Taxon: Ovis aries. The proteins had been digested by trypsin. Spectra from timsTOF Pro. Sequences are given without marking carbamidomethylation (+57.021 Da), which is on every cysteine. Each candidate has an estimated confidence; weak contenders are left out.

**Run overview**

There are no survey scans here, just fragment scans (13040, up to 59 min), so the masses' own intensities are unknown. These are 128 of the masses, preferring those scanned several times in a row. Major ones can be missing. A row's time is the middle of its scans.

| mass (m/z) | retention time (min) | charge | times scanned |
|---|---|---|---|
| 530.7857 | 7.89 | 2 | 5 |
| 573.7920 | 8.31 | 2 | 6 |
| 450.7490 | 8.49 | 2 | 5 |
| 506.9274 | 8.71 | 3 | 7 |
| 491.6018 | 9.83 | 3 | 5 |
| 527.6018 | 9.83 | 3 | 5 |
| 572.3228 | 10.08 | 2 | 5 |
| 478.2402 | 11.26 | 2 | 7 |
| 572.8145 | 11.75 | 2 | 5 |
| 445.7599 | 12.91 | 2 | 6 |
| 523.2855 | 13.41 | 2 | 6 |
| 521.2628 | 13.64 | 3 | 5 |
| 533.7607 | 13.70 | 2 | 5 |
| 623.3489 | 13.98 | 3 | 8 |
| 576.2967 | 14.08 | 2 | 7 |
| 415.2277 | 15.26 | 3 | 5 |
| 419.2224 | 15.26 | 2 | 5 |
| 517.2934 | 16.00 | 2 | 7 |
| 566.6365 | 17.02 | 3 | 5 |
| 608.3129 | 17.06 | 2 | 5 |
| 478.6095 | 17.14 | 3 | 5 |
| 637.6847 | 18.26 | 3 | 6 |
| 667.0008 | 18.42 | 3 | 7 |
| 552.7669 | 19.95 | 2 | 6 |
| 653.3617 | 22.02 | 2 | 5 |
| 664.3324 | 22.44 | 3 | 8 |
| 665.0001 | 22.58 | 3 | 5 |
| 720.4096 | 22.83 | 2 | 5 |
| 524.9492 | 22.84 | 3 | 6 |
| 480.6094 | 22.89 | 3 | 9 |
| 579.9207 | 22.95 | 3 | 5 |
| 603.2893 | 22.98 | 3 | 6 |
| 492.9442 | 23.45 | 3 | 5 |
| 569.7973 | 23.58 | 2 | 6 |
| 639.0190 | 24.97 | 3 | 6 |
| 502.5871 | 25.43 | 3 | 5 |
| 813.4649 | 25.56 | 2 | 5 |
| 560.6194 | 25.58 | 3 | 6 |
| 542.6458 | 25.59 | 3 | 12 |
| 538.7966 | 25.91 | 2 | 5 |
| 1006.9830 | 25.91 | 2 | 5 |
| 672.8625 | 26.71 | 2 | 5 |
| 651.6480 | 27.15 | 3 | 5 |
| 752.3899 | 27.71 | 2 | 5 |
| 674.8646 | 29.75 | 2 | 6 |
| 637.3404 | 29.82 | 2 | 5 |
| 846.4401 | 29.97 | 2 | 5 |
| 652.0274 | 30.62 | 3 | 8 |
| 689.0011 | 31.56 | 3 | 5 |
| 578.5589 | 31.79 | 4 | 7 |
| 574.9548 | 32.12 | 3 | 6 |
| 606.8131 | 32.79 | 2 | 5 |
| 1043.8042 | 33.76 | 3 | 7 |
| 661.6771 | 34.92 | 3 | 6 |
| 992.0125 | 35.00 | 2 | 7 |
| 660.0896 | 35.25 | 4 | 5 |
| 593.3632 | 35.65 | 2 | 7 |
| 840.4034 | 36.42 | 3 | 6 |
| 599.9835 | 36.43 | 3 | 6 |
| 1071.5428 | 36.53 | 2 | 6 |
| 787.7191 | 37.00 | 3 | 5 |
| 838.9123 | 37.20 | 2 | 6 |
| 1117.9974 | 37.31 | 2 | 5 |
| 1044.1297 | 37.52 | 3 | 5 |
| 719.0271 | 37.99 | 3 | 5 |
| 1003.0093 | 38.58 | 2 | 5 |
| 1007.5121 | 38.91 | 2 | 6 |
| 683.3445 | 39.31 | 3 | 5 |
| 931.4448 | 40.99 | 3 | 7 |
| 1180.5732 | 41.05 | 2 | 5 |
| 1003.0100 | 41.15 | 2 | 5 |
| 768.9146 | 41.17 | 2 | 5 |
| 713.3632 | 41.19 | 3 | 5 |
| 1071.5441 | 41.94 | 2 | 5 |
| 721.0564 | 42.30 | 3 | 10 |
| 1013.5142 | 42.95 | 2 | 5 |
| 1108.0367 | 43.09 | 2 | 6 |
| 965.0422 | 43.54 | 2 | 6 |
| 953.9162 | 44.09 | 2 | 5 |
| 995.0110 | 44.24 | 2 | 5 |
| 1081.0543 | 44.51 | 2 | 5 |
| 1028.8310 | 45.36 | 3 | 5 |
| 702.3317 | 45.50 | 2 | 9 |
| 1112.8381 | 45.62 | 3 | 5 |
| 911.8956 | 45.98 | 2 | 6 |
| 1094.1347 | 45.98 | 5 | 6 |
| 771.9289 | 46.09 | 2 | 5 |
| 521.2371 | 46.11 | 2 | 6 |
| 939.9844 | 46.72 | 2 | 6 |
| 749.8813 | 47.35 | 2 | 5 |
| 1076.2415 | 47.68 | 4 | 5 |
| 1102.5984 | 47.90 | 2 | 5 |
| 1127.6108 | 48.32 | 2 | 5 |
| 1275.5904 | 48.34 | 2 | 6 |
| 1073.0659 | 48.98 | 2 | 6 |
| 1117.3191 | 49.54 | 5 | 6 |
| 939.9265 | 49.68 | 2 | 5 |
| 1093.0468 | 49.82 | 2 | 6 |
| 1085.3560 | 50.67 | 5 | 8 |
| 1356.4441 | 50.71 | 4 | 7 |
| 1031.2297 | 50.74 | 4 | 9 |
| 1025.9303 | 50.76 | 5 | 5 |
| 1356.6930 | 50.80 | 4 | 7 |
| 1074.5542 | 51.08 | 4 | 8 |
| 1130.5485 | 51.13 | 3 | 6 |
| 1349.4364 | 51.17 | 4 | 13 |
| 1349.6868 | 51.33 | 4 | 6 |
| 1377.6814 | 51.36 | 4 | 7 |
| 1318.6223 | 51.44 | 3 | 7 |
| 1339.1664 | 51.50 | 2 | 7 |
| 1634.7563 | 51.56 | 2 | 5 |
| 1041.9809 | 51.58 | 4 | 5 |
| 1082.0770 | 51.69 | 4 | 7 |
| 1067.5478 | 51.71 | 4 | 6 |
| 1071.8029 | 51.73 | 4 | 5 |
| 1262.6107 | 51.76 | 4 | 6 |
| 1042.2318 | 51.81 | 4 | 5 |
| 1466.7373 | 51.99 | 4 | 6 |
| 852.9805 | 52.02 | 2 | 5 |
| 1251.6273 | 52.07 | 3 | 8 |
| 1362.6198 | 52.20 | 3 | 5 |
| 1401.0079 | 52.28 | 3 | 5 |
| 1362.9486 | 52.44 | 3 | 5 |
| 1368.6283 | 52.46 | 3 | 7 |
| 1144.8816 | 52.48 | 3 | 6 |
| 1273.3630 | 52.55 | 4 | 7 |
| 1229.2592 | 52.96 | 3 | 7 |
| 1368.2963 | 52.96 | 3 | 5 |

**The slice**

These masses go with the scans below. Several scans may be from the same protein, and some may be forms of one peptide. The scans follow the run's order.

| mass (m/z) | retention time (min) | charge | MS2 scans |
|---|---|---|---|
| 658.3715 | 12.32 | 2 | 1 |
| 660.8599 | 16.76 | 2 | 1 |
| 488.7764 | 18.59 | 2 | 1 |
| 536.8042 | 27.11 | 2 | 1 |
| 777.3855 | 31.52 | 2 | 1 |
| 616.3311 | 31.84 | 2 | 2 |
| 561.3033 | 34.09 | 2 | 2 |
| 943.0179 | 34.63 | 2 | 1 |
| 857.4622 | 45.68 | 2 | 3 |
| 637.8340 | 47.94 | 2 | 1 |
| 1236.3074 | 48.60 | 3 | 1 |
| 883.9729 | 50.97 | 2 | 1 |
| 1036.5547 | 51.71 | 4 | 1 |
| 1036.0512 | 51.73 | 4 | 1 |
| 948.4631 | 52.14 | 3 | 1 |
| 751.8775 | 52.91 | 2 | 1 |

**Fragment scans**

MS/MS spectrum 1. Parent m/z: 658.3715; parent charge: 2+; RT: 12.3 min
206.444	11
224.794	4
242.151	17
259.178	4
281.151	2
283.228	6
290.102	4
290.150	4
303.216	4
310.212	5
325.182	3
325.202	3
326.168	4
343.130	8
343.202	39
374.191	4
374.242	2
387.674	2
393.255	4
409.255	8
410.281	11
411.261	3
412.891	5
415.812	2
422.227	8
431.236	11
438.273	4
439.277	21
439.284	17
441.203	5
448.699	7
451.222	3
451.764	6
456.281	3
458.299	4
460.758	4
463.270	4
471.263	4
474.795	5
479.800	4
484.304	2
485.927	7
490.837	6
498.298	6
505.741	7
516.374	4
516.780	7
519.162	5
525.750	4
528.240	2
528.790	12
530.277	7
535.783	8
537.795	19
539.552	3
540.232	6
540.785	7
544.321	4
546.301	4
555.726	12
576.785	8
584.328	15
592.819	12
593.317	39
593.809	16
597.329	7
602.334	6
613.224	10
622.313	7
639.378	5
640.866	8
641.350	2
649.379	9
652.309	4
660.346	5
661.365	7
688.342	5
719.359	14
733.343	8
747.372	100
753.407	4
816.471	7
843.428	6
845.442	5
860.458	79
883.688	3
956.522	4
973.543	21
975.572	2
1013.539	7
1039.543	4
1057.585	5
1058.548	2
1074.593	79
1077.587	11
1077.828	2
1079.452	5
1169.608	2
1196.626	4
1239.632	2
Interpretation: LQTILSNNEKR
Assignment confidence: 99%
Source protein: Ganglioside GM2 activator (GM2A, A0AC11DIQ8)
Explained peaks:
- 242.15: b2
- 303.22: y2
- 325.18: b3-H2O
- 326.17: b3-NH3
- 343.20: b3
- 374.19: y6²⁺
- 422.23: y7-NH3²⁺
- 438.27: b4-H2O
- 456.28: b4
- 528.79: y9-H2O²⁺
- 537.80: y9²⁺
- 546.30: y4
- 592.82: y10-H2O²⁺
- 593.32: y10-NH3²⁺
- 639.38: b6-NH3
- 660.35: y5
- 747.37: y6
- 753.41: b7-NH3
- 843.43: y7-NH3
- 860.46: y7
- 956.52: y8-NH3
- 973.54: y8
- 1013.54: b9
- 1074.59: y9

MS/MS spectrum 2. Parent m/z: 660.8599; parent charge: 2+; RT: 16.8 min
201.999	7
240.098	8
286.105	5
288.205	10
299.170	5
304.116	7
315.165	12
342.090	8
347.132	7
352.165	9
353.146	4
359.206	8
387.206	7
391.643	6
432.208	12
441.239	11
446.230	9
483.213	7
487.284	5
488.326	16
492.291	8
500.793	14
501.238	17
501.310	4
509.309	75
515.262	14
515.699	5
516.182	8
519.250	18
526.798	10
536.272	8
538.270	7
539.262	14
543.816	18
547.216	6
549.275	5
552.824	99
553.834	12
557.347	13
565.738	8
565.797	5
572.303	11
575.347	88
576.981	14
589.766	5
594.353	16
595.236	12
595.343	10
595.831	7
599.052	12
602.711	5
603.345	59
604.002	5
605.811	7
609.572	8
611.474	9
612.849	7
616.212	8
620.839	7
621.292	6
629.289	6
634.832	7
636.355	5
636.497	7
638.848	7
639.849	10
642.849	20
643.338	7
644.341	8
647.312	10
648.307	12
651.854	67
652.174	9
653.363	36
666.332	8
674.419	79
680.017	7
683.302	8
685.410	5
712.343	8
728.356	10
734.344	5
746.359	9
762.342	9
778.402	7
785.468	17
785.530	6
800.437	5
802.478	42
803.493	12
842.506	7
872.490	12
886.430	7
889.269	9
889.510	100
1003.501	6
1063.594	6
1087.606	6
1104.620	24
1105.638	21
Interpretation: DTSKSQVSLSLR
Assignment confidence: 99%
Source protein: a variant or close relative of Ig-like domain-containing protein (JEQ12_008129, A0A835ZYS5)
Explained peaks:
- 286.11: b3-H2O
- 288.21: y2
- 304.12: b3
- 315.17: int(SQV)
- 432.21: b4
- 488.33: y4
- 500.79: y9-NH3²⁺
- 501.24: b5-H2O
- 509.31: y9²⁺
- 519.25: b5
- 543.82: y10-H2O²⁺
- 552.82: y10²⁺
- 557.35: y5-H2O
- 575.35: y5
- 603.35: y11²⁺
- 629.29: b6-H2O
- 647.31: b6
- 651.85: prec-H2O²⁺
- 674.42: y6
- 728.36: b7-H2O
- 746.36: b7
- 802.48: y7
- 872.49: y8-NH3
- 889.51: y8
- 1087.61: y10-NH3
- 1104.62: y10

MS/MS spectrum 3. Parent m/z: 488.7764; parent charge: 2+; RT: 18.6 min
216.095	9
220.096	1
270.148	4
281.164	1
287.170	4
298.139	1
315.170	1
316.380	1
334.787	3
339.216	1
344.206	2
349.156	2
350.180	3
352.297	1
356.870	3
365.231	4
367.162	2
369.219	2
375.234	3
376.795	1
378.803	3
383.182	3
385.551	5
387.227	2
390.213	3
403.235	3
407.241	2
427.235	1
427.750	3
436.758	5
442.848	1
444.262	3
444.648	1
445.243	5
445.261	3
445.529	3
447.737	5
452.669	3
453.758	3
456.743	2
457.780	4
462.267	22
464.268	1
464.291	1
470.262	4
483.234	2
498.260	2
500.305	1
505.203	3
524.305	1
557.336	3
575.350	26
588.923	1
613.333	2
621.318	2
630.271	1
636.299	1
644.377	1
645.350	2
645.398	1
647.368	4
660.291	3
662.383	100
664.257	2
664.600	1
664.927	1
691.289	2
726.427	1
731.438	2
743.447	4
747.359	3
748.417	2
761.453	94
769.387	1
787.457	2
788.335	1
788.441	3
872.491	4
Interpretation: SQVSLSLRS
Assignment confidence: 99%
Source protein: a variant or close relative of Ig-like domain-containing protein (JEQ12_008129, A0A835ZYS5)
Explained peaks:
- 216.10: b2
- 287.17: a3
- 298.14: b3-NH3
- 315.17: b3
- 375.23: y3
- 444.26: y4-H2O
- 445.24: y4-NH3
- 445.26: y8²⁺
- 462.27: y4
- 498.26: b5-NH3
- 557.34: y5-H2O
- 575.35: y5
- 644.38: y6-H2O
- 645.35: y6-NH3
- 662.38: y6
- 743.45: y7-H2O
- 761.45: y7
- 872.49: y8-NH3

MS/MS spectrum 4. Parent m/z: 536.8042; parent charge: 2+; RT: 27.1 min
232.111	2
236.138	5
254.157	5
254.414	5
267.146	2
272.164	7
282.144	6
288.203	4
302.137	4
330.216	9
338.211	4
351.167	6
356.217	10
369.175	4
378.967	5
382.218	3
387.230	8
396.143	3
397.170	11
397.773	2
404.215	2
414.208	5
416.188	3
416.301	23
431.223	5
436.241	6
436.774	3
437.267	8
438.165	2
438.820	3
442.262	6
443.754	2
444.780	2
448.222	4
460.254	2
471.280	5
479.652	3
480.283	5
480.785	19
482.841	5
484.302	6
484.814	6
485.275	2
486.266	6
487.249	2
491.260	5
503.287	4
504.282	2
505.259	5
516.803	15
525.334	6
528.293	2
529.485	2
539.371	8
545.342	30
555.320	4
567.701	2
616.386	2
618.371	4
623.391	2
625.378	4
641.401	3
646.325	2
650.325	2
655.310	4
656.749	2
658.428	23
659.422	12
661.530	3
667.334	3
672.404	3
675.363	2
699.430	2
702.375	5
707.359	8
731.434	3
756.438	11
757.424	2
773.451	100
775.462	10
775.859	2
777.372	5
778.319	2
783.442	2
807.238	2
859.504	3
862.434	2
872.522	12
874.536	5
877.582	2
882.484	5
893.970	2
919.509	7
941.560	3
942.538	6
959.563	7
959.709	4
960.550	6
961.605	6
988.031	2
Interpretation: (ac)-ASVDLEKLR
Assignment confidence: 99%
Source protein: Phosphofructokinase, liver type (PFKL, A0AC11BK59)
Explained peaks:
- 272.16: a3
- 282.14: b3-H2O
- 288.20: y2
- 302.14: int(SVD)
- 387.23: y6²⁺
- 397.17: b4-H2O
- 416.30: y3
- 471.28: y8-H2O²⁺
- 480.28: y8²⁺
- 528.29: prec-NH3²⁺
- 545.34: y4
- 641.40: y5-NH3
- 658.43: y5
- 756.44: y6-NH3
- 773.45: y6
- 872.52: y7
- 941.56: y8-H2O
- 942.54: y8-NH3
- 959.56: y8

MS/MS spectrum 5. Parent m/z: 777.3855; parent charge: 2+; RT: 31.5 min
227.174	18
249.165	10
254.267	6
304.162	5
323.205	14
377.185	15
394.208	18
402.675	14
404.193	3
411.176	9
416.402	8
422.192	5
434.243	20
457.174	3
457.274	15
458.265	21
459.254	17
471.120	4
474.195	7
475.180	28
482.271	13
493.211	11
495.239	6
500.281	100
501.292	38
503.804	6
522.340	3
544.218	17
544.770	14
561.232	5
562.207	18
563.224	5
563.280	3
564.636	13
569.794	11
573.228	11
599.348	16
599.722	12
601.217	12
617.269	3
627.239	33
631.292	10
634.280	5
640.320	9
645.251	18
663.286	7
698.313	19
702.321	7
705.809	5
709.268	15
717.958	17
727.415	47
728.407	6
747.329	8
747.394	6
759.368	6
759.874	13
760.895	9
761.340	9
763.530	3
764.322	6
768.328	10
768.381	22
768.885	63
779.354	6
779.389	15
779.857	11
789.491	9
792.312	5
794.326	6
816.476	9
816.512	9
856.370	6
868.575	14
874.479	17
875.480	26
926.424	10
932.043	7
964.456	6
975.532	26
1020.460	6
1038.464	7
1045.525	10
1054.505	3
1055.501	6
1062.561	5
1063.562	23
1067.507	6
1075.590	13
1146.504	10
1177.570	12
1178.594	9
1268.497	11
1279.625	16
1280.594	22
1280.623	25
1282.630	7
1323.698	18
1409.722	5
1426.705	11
Interpretation: QFTDSTFQVPVER
Assignment confidence: 99%
Source protein: Ceruloplasmin (CP, Q9XT27)
Explained peaks:
- 304.16: y2
- 377.19: b3
- 474.20: b4-H2O
- 475.18: b4-NH3
- 482.27: y4-H2O
- 500.28: y4
- 561.23: b5-H2O
- 562.21: b5-NH3
- 599.35: y5
- 727.42: y6
- 768.38: prec-H2O²⁺
- 768.89: prec-NH3²⁺
- 874.48: y7
- 975.53: y8
- 1045.53: y9-NH3
- 1054.51: b9
- 1062.56: y9
- 1177.57: y10

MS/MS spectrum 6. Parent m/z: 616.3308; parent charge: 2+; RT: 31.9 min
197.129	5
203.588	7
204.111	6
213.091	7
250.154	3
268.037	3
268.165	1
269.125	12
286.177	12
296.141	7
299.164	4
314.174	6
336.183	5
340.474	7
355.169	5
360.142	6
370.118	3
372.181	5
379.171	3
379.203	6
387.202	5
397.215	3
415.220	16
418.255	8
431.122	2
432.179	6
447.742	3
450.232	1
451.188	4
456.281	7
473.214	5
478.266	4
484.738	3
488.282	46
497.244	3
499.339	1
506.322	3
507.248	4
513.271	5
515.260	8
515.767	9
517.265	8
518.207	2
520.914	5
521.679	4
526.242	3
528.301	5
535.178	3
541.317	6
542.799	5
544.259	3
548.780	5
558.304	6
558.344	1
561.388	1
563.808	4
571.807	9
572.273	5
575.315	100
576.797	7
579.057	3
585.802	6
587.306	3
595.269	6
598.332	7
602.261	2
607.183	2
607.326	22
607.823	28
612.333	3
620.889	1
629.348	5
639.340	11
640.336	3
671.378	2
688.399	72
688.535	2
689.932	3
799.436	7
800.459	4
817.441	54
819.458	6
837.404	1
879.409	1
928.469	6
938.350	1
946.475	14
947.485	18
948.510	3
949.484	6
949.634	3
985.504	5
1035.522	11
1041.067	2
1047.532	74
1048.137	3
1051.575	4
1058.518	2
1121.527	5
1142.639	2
Interpretation: ALTEELSALER
Assignment confidence: 99%
Source protein: Estradiol 17-beta-dehydrogenase 11 (JEQ12_017589, A0A6P3EAJ9)
Explained peaks:
- 268.17: b3-H2O
- 286.18: b3
- 314.17: int(ALE)
- 360.14: int(TEE)
- 415.22: b4
- 488.28: y4
- 515.26: y9-H2O²⁺
- 544.26: b5
- 571.81: y10-H2O²⁺
- 575.32: y5
- 607.33: prec-H2O²⁺
- 607.82: prec-H2O²⁺ isotope
- 639.34: b6-H2O
- 671.38: y6-NH3
- 688.40: y6
- 799.44: y7-H2O
- 817.44: y7
- 928.47: y8-H2O
- 946.48: y8
- 1047.53: y9

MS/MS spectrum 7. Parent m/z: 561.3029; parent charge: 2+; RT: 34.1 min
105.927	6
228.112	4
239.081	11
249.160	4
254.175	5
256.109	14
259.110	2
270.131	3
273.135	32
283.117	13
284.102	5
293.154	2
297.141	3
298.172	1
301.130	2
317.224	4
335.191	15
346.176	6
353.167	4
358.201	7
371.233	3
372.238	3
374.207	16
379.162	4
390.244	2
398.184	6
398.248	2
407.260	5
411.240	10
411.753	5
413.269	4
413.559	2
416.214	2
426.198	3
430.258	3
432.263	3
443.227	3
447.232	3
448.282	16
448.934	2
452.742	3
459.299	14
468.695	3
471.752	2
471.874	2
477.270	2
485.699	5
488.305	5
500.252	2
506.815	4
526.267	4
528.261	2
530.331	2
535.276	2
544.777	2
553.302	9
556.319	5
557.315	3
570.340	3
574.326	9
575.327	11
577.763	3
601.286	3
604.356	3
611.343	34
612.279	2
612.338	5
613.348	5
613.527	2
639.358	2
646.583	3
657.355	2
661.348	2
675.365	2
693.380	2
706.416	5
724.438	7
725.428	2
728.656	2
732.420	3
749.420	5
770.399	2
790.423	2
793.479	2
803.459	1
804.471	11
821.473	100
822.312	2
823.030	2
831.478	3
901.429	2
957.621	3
Interpretation: NWPLYLSTK
Assignment confidence: 99%
Source protein: Isocitrate dehydrogenase [NADP] cytoplasmic (IDH1, Q6XUZ5)
Explained peaks:
- 273.14: a2
- 283.12: b2-H2O
- 284.10: b2-NH3
- 301.13: b2
- 335.19: y3
- 374.21: int(PLY)
- 398.18: b3
- 411.24: y7²⁺
- 430.26: y4-H2O
- 448.28: y4
- 477.27: int(LYLS)
- 574.33: int(PLYLS)
- 611.34: y5
- 706.42: y6-H2O
- 724.44: y6
- 770.40: b6-NH3
- 803.46: y7-H2O
- 821.47: y7

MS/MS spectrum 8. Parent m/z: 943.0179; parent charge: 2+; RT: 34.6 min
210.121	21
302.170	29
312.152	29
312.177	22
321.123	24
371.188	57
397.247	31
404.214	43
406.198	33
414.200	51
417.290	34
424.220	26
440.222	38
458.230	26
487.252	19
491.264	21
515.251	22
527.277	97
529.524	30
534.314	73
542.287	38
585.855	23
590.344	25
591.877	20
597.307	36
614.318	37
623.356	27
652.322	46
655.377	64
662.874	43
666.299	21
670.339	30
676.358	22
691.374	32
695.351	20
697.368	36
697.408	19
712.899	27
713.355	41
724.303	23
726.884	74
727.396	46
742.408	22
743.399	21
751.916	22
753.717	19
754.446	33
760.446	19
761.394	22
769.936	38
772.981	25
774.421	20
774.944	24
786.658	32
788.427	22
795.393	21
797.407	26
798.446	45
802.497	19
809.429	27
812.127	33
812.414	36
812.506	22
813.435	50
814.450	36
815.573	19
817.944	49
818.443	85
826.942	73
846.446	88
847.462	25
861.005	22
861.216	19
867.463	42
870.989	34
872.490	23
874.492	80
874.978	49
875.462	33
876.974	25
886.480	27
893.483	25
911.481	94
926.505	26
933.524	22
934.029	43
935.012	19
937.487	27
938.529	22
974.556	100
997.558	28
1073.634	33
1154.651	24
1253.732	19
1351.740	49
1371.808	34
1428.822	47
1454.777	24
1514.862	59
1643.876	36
Interpretation: LQESGPSLVKPSQTLSLT
Assignment confidence: 99%
Source protein: Ig-like domain-containing protein (JEQ12_008129, A0A835ZYS5)
Explained peaks:
- 302.17: y3-H2O
- 371.19: b3
- 397.25: int(PSLV)
- 414.20: int(PSQT)
- 440.22: b4-H2O
- 458.23: b4
- 487.25: a5
- 515.25: b5
- 534.31: y5
- 614.32: int(PSQTLS)
- 676.36: b13²⁺
- 726.88: b14²⁺
- 774.42: b15-H2O²⁺
- 795.39: b8-NH3
- 812.41: b8
- 813.44: y16-H2O²⁺
- 817.94: b16-H2O²⁺
- 818.44: b16-NH3²⁺
- 826.94: b16²⁺
- 846.45: y8
- 874.49: b17-H2O²⁺
- 874.98: b17-NH3²⁺
- 886.48: y17²⁺
- 893.48: b9-H2O
- 911.48: b9
- 934.03: prec-H2O²⁺
- 974.56: y9
- 1073.63: y10
- 1351.74: b13
- 1514.86: y15
- 1643.88: y16

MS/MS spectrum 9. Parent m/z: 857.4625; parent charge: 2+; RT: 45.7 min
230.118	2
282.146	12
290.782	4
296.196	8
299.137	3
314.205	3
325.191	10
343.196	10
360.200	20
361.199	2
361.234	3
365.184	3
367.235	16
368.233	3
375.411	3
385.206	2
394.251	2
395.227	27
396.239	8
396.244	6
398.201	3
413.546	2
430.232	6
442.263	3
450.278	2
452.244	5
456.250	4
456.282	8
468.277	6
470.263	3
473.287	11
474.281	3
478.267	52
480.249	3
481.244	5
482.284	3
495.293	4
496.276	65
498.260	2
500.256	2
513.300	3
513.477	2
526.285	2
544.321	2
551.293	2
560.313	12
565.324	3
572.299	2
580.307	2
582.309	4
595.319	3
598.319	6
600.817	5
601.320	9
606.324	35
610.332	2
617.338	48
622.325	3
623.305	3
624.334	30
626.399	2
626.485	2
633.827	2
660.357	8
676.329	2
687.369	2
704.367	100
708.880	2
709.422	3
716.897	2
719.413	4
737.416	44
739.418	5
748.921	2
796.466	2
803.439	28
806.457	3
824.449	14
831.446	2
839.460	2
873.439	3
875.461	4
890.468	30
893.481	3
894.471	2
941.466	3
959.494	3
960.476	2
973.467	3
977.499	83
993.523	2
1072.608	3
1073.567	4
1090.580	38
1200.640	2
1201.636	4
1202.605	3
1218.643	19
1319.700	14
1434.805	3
Interpretation: unassigned

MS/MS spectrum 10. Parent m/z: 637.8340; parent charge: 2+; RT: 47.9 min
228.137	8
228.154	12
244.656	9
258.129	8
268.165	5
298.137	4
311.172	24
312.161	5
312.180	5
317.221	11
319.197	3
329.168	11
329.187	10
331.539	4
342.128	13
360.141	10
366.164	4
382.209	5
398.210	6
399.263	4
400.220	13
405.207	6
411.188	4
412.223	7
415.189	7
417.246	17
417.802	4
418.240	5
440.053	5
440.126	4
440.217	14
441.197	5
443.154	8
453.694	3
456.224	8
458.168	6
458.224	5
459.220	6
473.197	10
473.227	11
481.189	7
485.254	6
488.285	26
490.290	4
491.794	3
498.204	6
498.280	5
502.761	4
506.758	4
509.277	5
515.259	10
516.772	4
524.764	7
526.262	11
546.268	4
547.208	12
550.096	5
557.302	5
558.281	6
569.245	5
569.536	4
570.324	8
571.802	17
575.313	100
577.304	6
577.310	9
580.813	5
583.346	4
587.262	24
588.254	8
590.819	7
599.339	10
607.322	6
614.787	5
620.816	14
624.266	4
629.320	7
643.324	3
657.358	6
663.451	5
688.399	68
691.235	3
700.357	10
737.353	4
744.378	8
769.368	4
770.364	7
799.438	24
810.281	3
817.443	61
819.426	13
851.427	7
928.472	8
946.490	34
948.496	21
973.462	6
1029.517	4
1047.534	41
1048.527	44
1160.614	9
Compared with scan 6, this peptide measures about 43.01 Da heavier. The peaks in common include that scan's y4, y5, y6, y7, y8 and y9. Shifted by that mass: scan 6's b3 to 329.19, b4 to 458.22, b5 to 587.26.
Interpretation: (carb)-ALTEELSALER
Assignment confidence: 90%
Source protein: Estradiol 17-beta-dehydrogenase 11 (JEQ12_017589, A0A6P3EAJ9)
Explained peaks:
- 228.14: b2
- 311.17: b3-H2O
- 329.19: b3
- 342.13: int(TEE-H2O)
- 360.14: int(TEE)
- 400.22: y3-NH3
- 417.25: y3
- 440.22: b4-H2O
- 458.22: b4
- 473.23: int(LTEE)
- 488.29: y4
- 515.26: y9-H2O²⁺
- 557.30: y5-H2O
- 558.28: y5-NH3
- 571.80: y10-H2O²⁺
- 575.31: y5
- 580.81: y10²⁺
- 587.26: b5
- 629.32: prec-NH3²⁺
- 688.40: y6
- 700.36: b6
- 769.37: b7-H2O
- 799.44: y7-H2O
- 817.44: y7
- 928.47: y8-H2O
- 946.49: y8
- 1029.52: y9-H2O
- 1047.53: y9
- 1160.61: y10

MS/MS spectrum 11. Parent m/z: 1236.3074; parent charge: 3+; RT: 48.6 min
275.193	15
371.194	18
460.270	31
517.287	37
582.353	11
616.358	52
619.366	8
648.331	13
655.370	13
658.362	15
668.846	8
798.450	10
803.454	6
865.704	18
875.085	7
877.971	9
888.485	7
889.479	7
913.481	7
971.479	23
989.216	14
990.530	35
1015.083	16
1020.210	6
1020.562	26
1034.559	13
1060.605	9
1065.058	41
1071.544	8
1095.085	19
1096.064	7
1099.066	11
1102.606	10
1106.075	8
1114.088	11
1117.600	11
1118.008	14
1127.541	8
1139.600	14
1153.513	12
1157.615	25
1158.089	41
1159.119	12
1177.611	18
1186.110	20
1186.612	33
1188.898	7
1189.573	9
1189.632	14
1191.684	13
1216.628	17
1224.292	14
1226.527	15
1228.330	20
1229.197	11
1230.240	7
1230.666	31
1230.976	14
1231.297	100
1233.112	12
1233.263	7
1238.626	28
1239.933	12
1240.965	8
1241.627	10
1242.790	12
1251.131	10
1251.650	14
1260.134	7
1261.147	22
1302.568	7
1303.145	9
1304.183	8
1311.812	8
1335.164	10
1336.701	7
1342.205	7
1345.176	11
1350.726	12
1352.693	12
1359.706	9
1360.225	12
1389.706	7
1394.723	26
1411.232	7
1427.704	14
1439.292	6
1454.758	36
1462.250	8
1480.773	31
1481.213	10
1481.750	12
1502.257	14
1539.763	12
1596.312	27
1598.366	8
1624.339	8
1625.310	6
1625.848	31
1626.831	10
Interpretation: LQESGPSLVKPSQTLSLTCTVSGFSLTSNAVGWVR
Assignment confidence: 90%
Source protein: Ig-like domain-containing protein (JEQ12_008129, A0A835ZYS5)
Explained peaks:
- 371.19: b3
- 460.27: y3
- 517.29: y4
- 616.36: y5
- 668.85: y12²⁺
- 888.49: y8
- 971.48: y18²⁺
- 1071.54: y20²⁺
- 1102.61: y10
- 1114.09: b21²⁺
- 1157.62: b22²⁺
- 1177.61: b23-NH3²⁺
- 1186.11: b23²⁺
- 1186.61: b23²⁺ isotope
- 1189.63: y11
- 1251.13: b24-NH3²⁺
- 1303.15: b25²⁺
- 1336.70: y12
- 1350.73: b26-H2O²⁺
- 1359.71: b26²⁺
- 1389.71: y26-H2O²⁺
- 1480.77: y14
- 1502.26: b29-NH3²⁺
- 1624.34: b32²⁺

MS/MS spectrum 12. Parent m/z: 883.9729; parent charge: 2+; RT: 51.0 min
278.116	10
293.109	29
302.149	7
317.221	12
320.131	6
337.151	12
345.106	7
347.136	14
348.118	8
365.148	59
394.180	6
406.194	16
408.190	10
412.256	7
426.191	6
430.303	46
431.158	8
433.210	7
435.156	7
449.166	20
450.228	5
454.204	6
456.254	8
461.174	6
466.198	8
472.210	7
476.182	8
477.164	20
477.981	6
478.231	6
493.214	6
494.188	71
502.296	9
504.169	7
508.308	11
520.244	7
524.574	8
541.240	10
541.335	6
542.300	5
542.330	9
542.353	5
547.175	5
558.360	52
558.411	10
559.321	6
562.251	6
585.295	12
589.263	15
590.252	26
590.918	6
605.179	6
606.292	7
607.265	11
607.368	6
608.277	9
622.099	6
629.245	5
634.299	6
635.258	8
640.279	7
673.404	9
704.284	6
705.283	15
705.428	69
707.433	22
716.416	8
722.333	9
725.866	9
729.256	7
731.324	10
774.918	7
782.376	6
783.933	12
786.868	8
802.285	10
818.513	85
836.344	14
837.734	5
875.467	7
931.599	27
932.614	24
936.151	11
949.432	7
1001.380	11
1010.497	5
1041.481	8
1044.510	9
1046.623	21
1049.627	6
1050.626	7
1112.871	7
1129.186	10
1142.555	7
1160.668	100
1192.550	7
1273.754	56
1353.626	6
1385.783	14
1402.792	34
Interpretation: M(ox)MTRENGILQLFVAK
Assignment confidence: 80%
Also possible: MM(ox)TRENGILQLFVAK (10%)
The fragments leave the site open.
Source protein: Uncharacterized protein (JEQ12_009944, A0A836ANE1)
Explained peaks under the best match:
- 317.22: y3
- 705.43: y6
- 725.87: b12²⁺
- 818.51: y7
- 836.34: b7
- 875.47: prec-NH3²⁺
- 931.60: y8
- 949.43: b8
- 1044.51: b9-H2O

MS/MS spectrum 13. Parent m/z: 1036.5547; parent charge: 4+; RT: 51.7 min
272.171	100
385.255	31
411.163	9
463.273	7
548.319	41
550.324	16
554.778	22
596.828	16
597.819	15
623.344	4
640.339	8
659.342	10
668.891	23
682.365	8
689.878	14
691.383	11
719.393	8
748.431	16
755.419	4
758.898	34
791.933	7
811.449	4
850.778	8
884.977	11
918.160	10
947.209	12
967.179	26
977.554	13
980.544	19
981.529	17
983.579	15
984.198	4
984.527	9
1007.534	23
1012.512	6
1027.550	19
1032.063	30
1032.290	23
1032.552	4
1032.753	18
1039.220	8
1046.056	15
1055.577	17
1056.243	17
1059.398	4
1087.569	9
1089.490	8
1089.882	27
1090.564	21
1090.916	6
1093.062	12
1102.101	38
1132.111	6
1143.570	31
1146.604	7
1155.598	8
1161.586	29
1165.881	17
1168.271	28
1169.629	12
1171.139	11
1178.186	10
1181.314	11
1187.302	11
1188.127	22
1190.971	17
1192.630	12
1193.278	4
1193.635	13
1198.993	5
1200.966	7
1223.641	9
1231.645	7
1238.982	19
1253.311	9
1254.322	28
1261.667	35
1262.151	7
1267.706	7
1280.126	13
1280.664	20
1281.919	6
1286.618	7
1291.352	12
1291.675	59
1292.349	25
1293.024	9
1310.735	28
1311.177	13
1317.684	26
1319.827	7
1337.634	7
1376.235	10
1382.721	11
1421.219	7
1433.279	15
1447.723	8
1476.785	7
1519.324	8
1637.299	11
Interpretation: TGKPLSVELGPGIMGAIFDGIQRPLSDISSQ(deam)TQSIYIPR
Assignment confidence: 70%
Also possible: TGKPLSVELGPGIMGAIFDGIQ(deam)RPLSDISSQTQSIYIPR (10%); TGKPLSVELGPGIMGAIFDGIQRPLSDISSQTQ(deam)SIYIPR (5%)
The fragments leave the site open.
Source protein: V-type proton ATPase catalytic subunit A (JEQ12_001371, A0A6P7EWC9)
Explained peaks under the best match:
- 272.17: y2
- 385.26: y3
- 463.27: b9²⁺
- 548.32: y4
- 682.37: b14-NH3²⁺
- 719.39: b15²⁺
- 748.43: y6
- 811.45: b17²⁺
- 884.98: b18²⁺
- 977.55: y8
- 981.53: y17²⁺
- 984.20: b29³⁺
- 984.53: b29³⁺ isotope
- 1027.55: b21²⁺
- 1032.06: prec-H2O⁴⁺
- 1032.29: prec-NH3⁴⁺
- 1089.88: b32³⁺
- 1102.10: y19²⁺
- 1161.59: b34³⁺
- 1169.63: b23²⁺
- 1187.30: y33³⁺
- 1188.13: y21²⁺
- 1193.64: y10
- 1261.67: y22²⁺
- 1280.66: y11
- 1291.35: b37³⁺
- 1447.72: y26²⁺
- 1519.32: b30²⁺

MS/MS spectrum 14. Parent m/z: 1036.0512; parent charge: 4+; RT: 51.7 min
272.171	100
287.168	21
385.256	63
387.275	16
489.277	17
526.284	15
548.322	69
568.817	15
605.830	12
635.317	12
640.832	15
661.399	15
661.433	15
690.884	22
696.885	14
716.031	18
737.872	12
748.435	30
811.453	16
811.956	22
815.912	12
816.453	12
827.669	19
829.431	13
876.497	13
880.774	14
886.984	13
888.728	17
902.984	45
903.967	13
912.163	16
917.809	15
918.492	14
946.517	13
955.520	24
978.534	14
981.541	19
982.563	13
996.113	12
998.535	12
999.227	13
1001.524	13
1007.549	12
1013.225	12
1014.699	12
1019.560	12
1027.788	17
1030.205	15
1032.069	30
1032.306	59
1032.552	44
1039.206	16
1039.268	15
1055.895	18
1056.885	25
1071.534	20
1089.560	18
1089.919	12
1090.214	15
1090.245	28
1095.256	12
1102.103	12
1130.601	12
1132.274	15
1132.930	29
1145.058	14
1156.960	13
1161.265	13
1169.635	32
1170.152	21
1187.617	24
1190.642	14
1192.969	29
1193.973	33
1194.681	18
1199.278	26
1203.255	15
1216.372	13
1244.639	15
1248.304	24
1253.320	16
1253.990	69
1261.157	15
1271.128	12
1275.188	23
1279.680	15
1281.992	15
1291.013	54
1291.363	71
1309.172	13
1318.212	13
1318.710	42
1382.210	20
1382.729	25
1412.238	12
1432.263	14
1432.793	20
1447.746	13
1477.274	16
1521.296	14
Interpretation: unassigned

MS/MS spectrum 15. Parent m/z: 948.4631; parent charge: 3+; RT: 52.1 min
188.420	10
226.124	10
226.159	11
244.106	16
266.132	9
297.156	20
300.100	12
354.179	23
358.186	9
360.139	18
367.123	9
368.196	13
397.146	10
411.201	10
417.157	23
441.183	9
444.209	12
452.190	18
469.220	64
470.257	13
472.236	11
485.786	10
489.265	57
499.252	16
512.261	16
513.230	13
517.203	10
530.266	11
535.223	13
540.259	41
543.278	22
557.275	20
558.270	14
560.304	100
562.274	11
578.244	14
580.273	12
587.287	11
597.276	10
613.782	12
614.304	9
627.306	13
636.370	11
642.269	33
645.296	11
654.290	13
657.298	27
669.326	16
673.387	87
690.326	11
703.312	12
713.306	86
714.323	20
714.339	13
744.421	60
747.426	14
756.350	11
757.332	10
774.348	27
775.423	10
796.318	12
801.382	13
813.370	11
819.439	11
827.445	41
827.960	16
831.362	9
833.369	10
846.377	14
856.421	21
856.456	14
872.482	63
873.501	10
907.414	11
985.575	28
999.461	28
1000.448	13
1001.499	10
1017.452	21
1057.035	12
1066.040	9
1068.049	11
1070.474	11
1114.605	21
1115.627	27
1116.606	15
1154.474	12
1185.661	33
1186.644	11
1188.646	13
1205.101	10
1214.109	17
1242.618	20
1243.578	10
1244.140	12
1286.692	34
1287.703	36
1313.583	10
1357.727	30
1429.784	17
Interpretation: (ac)-MWGPQAGGFSEPQAATAEIQAIADQVK
Assignment confidence: 99%
Source protein: Cystatin B (CSTB, A0AC11B401)
Explained peaks:
- 244.11: int(WG)
- 297.16: int(PQA)
- 354.18: int(GPQA)
- 360.14: b2
- 411.20: int(PQAGG)
- 417.16: b3
- 469.22: int(WGPQ)
- 472.24: y4-NH3
- 489.27: y4
- 543.28: y5-NH3
- 558.27: int(PQAGGF)
- 560.30: y5
- 642.27: b5
- 673.39: y6
- 713.31: b6
- 744.42: y7
- 827.45: y16²⁺
- 872.48: y8
- 985.58: y9
- 1057.04: y21-H2O²⁺
- 1066.04: y21²⁺
- 1114.61: y10
- 1185.66: y11
- 1205.10: y24-H2O²⁺
- 1214.11: y24²⁺
- 1242.62: y25²⁺
- 1286.69: y12
- 1287.70: y12 isotope
- 1357.73: y13

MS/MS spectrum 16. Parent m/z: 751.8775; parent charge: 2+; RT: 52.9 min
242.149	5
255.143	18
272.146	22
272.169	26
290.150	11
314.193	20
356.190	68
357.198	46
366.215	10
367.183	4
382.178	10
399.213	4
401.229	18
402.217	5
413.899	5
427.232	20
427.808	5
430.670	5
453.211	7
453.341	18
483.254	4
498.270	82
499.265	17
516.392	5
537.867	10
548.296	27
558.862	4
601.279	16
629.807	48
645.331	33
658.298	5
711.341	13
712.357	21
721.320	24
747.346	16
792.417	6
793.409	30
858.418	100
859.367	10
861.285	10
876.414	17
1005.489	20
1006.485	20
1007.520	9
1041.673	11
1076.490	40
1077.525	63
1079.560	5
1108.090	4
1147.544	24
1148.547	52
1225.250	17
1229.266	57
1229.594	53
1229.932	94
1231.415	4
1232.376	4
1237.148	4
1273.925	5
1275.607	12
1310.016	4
Interpretation: (carb)-AIQAAFFYFEPR
Assignment confidence: 90%
Source protein: Uncharacterized protein (ORM1, A0AC11C2U5)
Explained peaks:
- 255.14: y2-NH3
- 272.17: y2
- 290.15: int(AAF)
- 356.19: b3
- 427.23: b4
- 498.27: b5
- 629.81: y10-NH3²⁺
- 645.33: b6
- 711.34: y5
- 792.42: b7
- 858.42: y6
- 1005.49: y7
- 1006.49: y7 isotope
- 1147.54: y9
- 1275.61: y10

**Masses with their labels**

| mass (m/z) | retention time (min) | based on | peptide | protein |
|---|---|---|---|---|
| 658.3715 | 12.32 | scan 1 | LQTILSNNEKR | GM2A |
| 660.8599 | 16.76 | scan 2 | DTSKSQVSLSLR | a variant or close relative of Ig-like domain-containing protein (A0A835ZYS5) |
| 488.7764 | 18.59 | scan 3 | SQVSLSLRS | a variant or close relative of Ig-like domain-containing protein (A0A835ZYS5) |
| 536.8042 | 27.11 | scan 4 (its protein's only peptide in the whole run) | (ac)-ASVDLEKLR | PFKL (rests on one peptide) |
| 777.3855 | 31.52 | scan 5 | QFTDSTFQVPVER | CP |
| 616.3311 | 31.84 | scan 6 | ALTEELSALER | Estradiol 17-beta-dehydrogenase 11 (A0A6P3EAJ9) |
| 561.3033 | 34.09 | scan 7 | NWPLYLSTK | IDH1 |
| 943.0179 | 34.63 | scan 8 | LQESGPSLVKPSQTLSLT | Ig-like domain-containing protein (A0A835ZYS5) |
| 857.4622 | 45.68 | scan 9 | unknown | - |
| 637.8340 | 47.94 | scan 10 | (carb)-ALTEELSALER | Estradiol 17-beta-dehydrogenase 11 (A0A6P3EAJ9) |
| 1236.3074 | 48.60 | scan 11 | LQESGPSLVKPSQTLSLTCTVSGFSLTSNAVGWVR | Ig-like domain-containing protein (A0A835ZYS5) |
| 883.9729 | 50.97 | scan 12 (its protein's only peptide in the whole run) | M(ox)MTRENGILQLFVAK (site uncertain) | Uncharacterized protein (A0A836ANE1) (rests on one peptide) |
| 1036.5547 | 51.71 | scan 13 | TGKPLSVELGPGIMGAIFDGIQRPLSDISSQ(deam)TQSIYIPR (site uncertain) | V-type proton ATPase catalytic subunit A (A0A6P7EWC9) |
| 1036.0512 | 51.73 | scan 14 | unknown | - |
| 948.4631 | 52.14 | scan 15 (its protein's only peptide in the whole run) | (ac)-MWGPQAGGFSEPQAATAEIQAIADQVK | CSTB (rests on one peptide) |
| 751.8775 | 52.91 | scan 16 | (carb)-AIQAAFFYFEPR | ORM1 |

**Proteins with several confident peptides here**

- Scans 2, 3, 8 and 11: 4 peptides of Ig-like domain-containing protein (JEQ12_008129, A0A835ZYS5) or of its close relatives.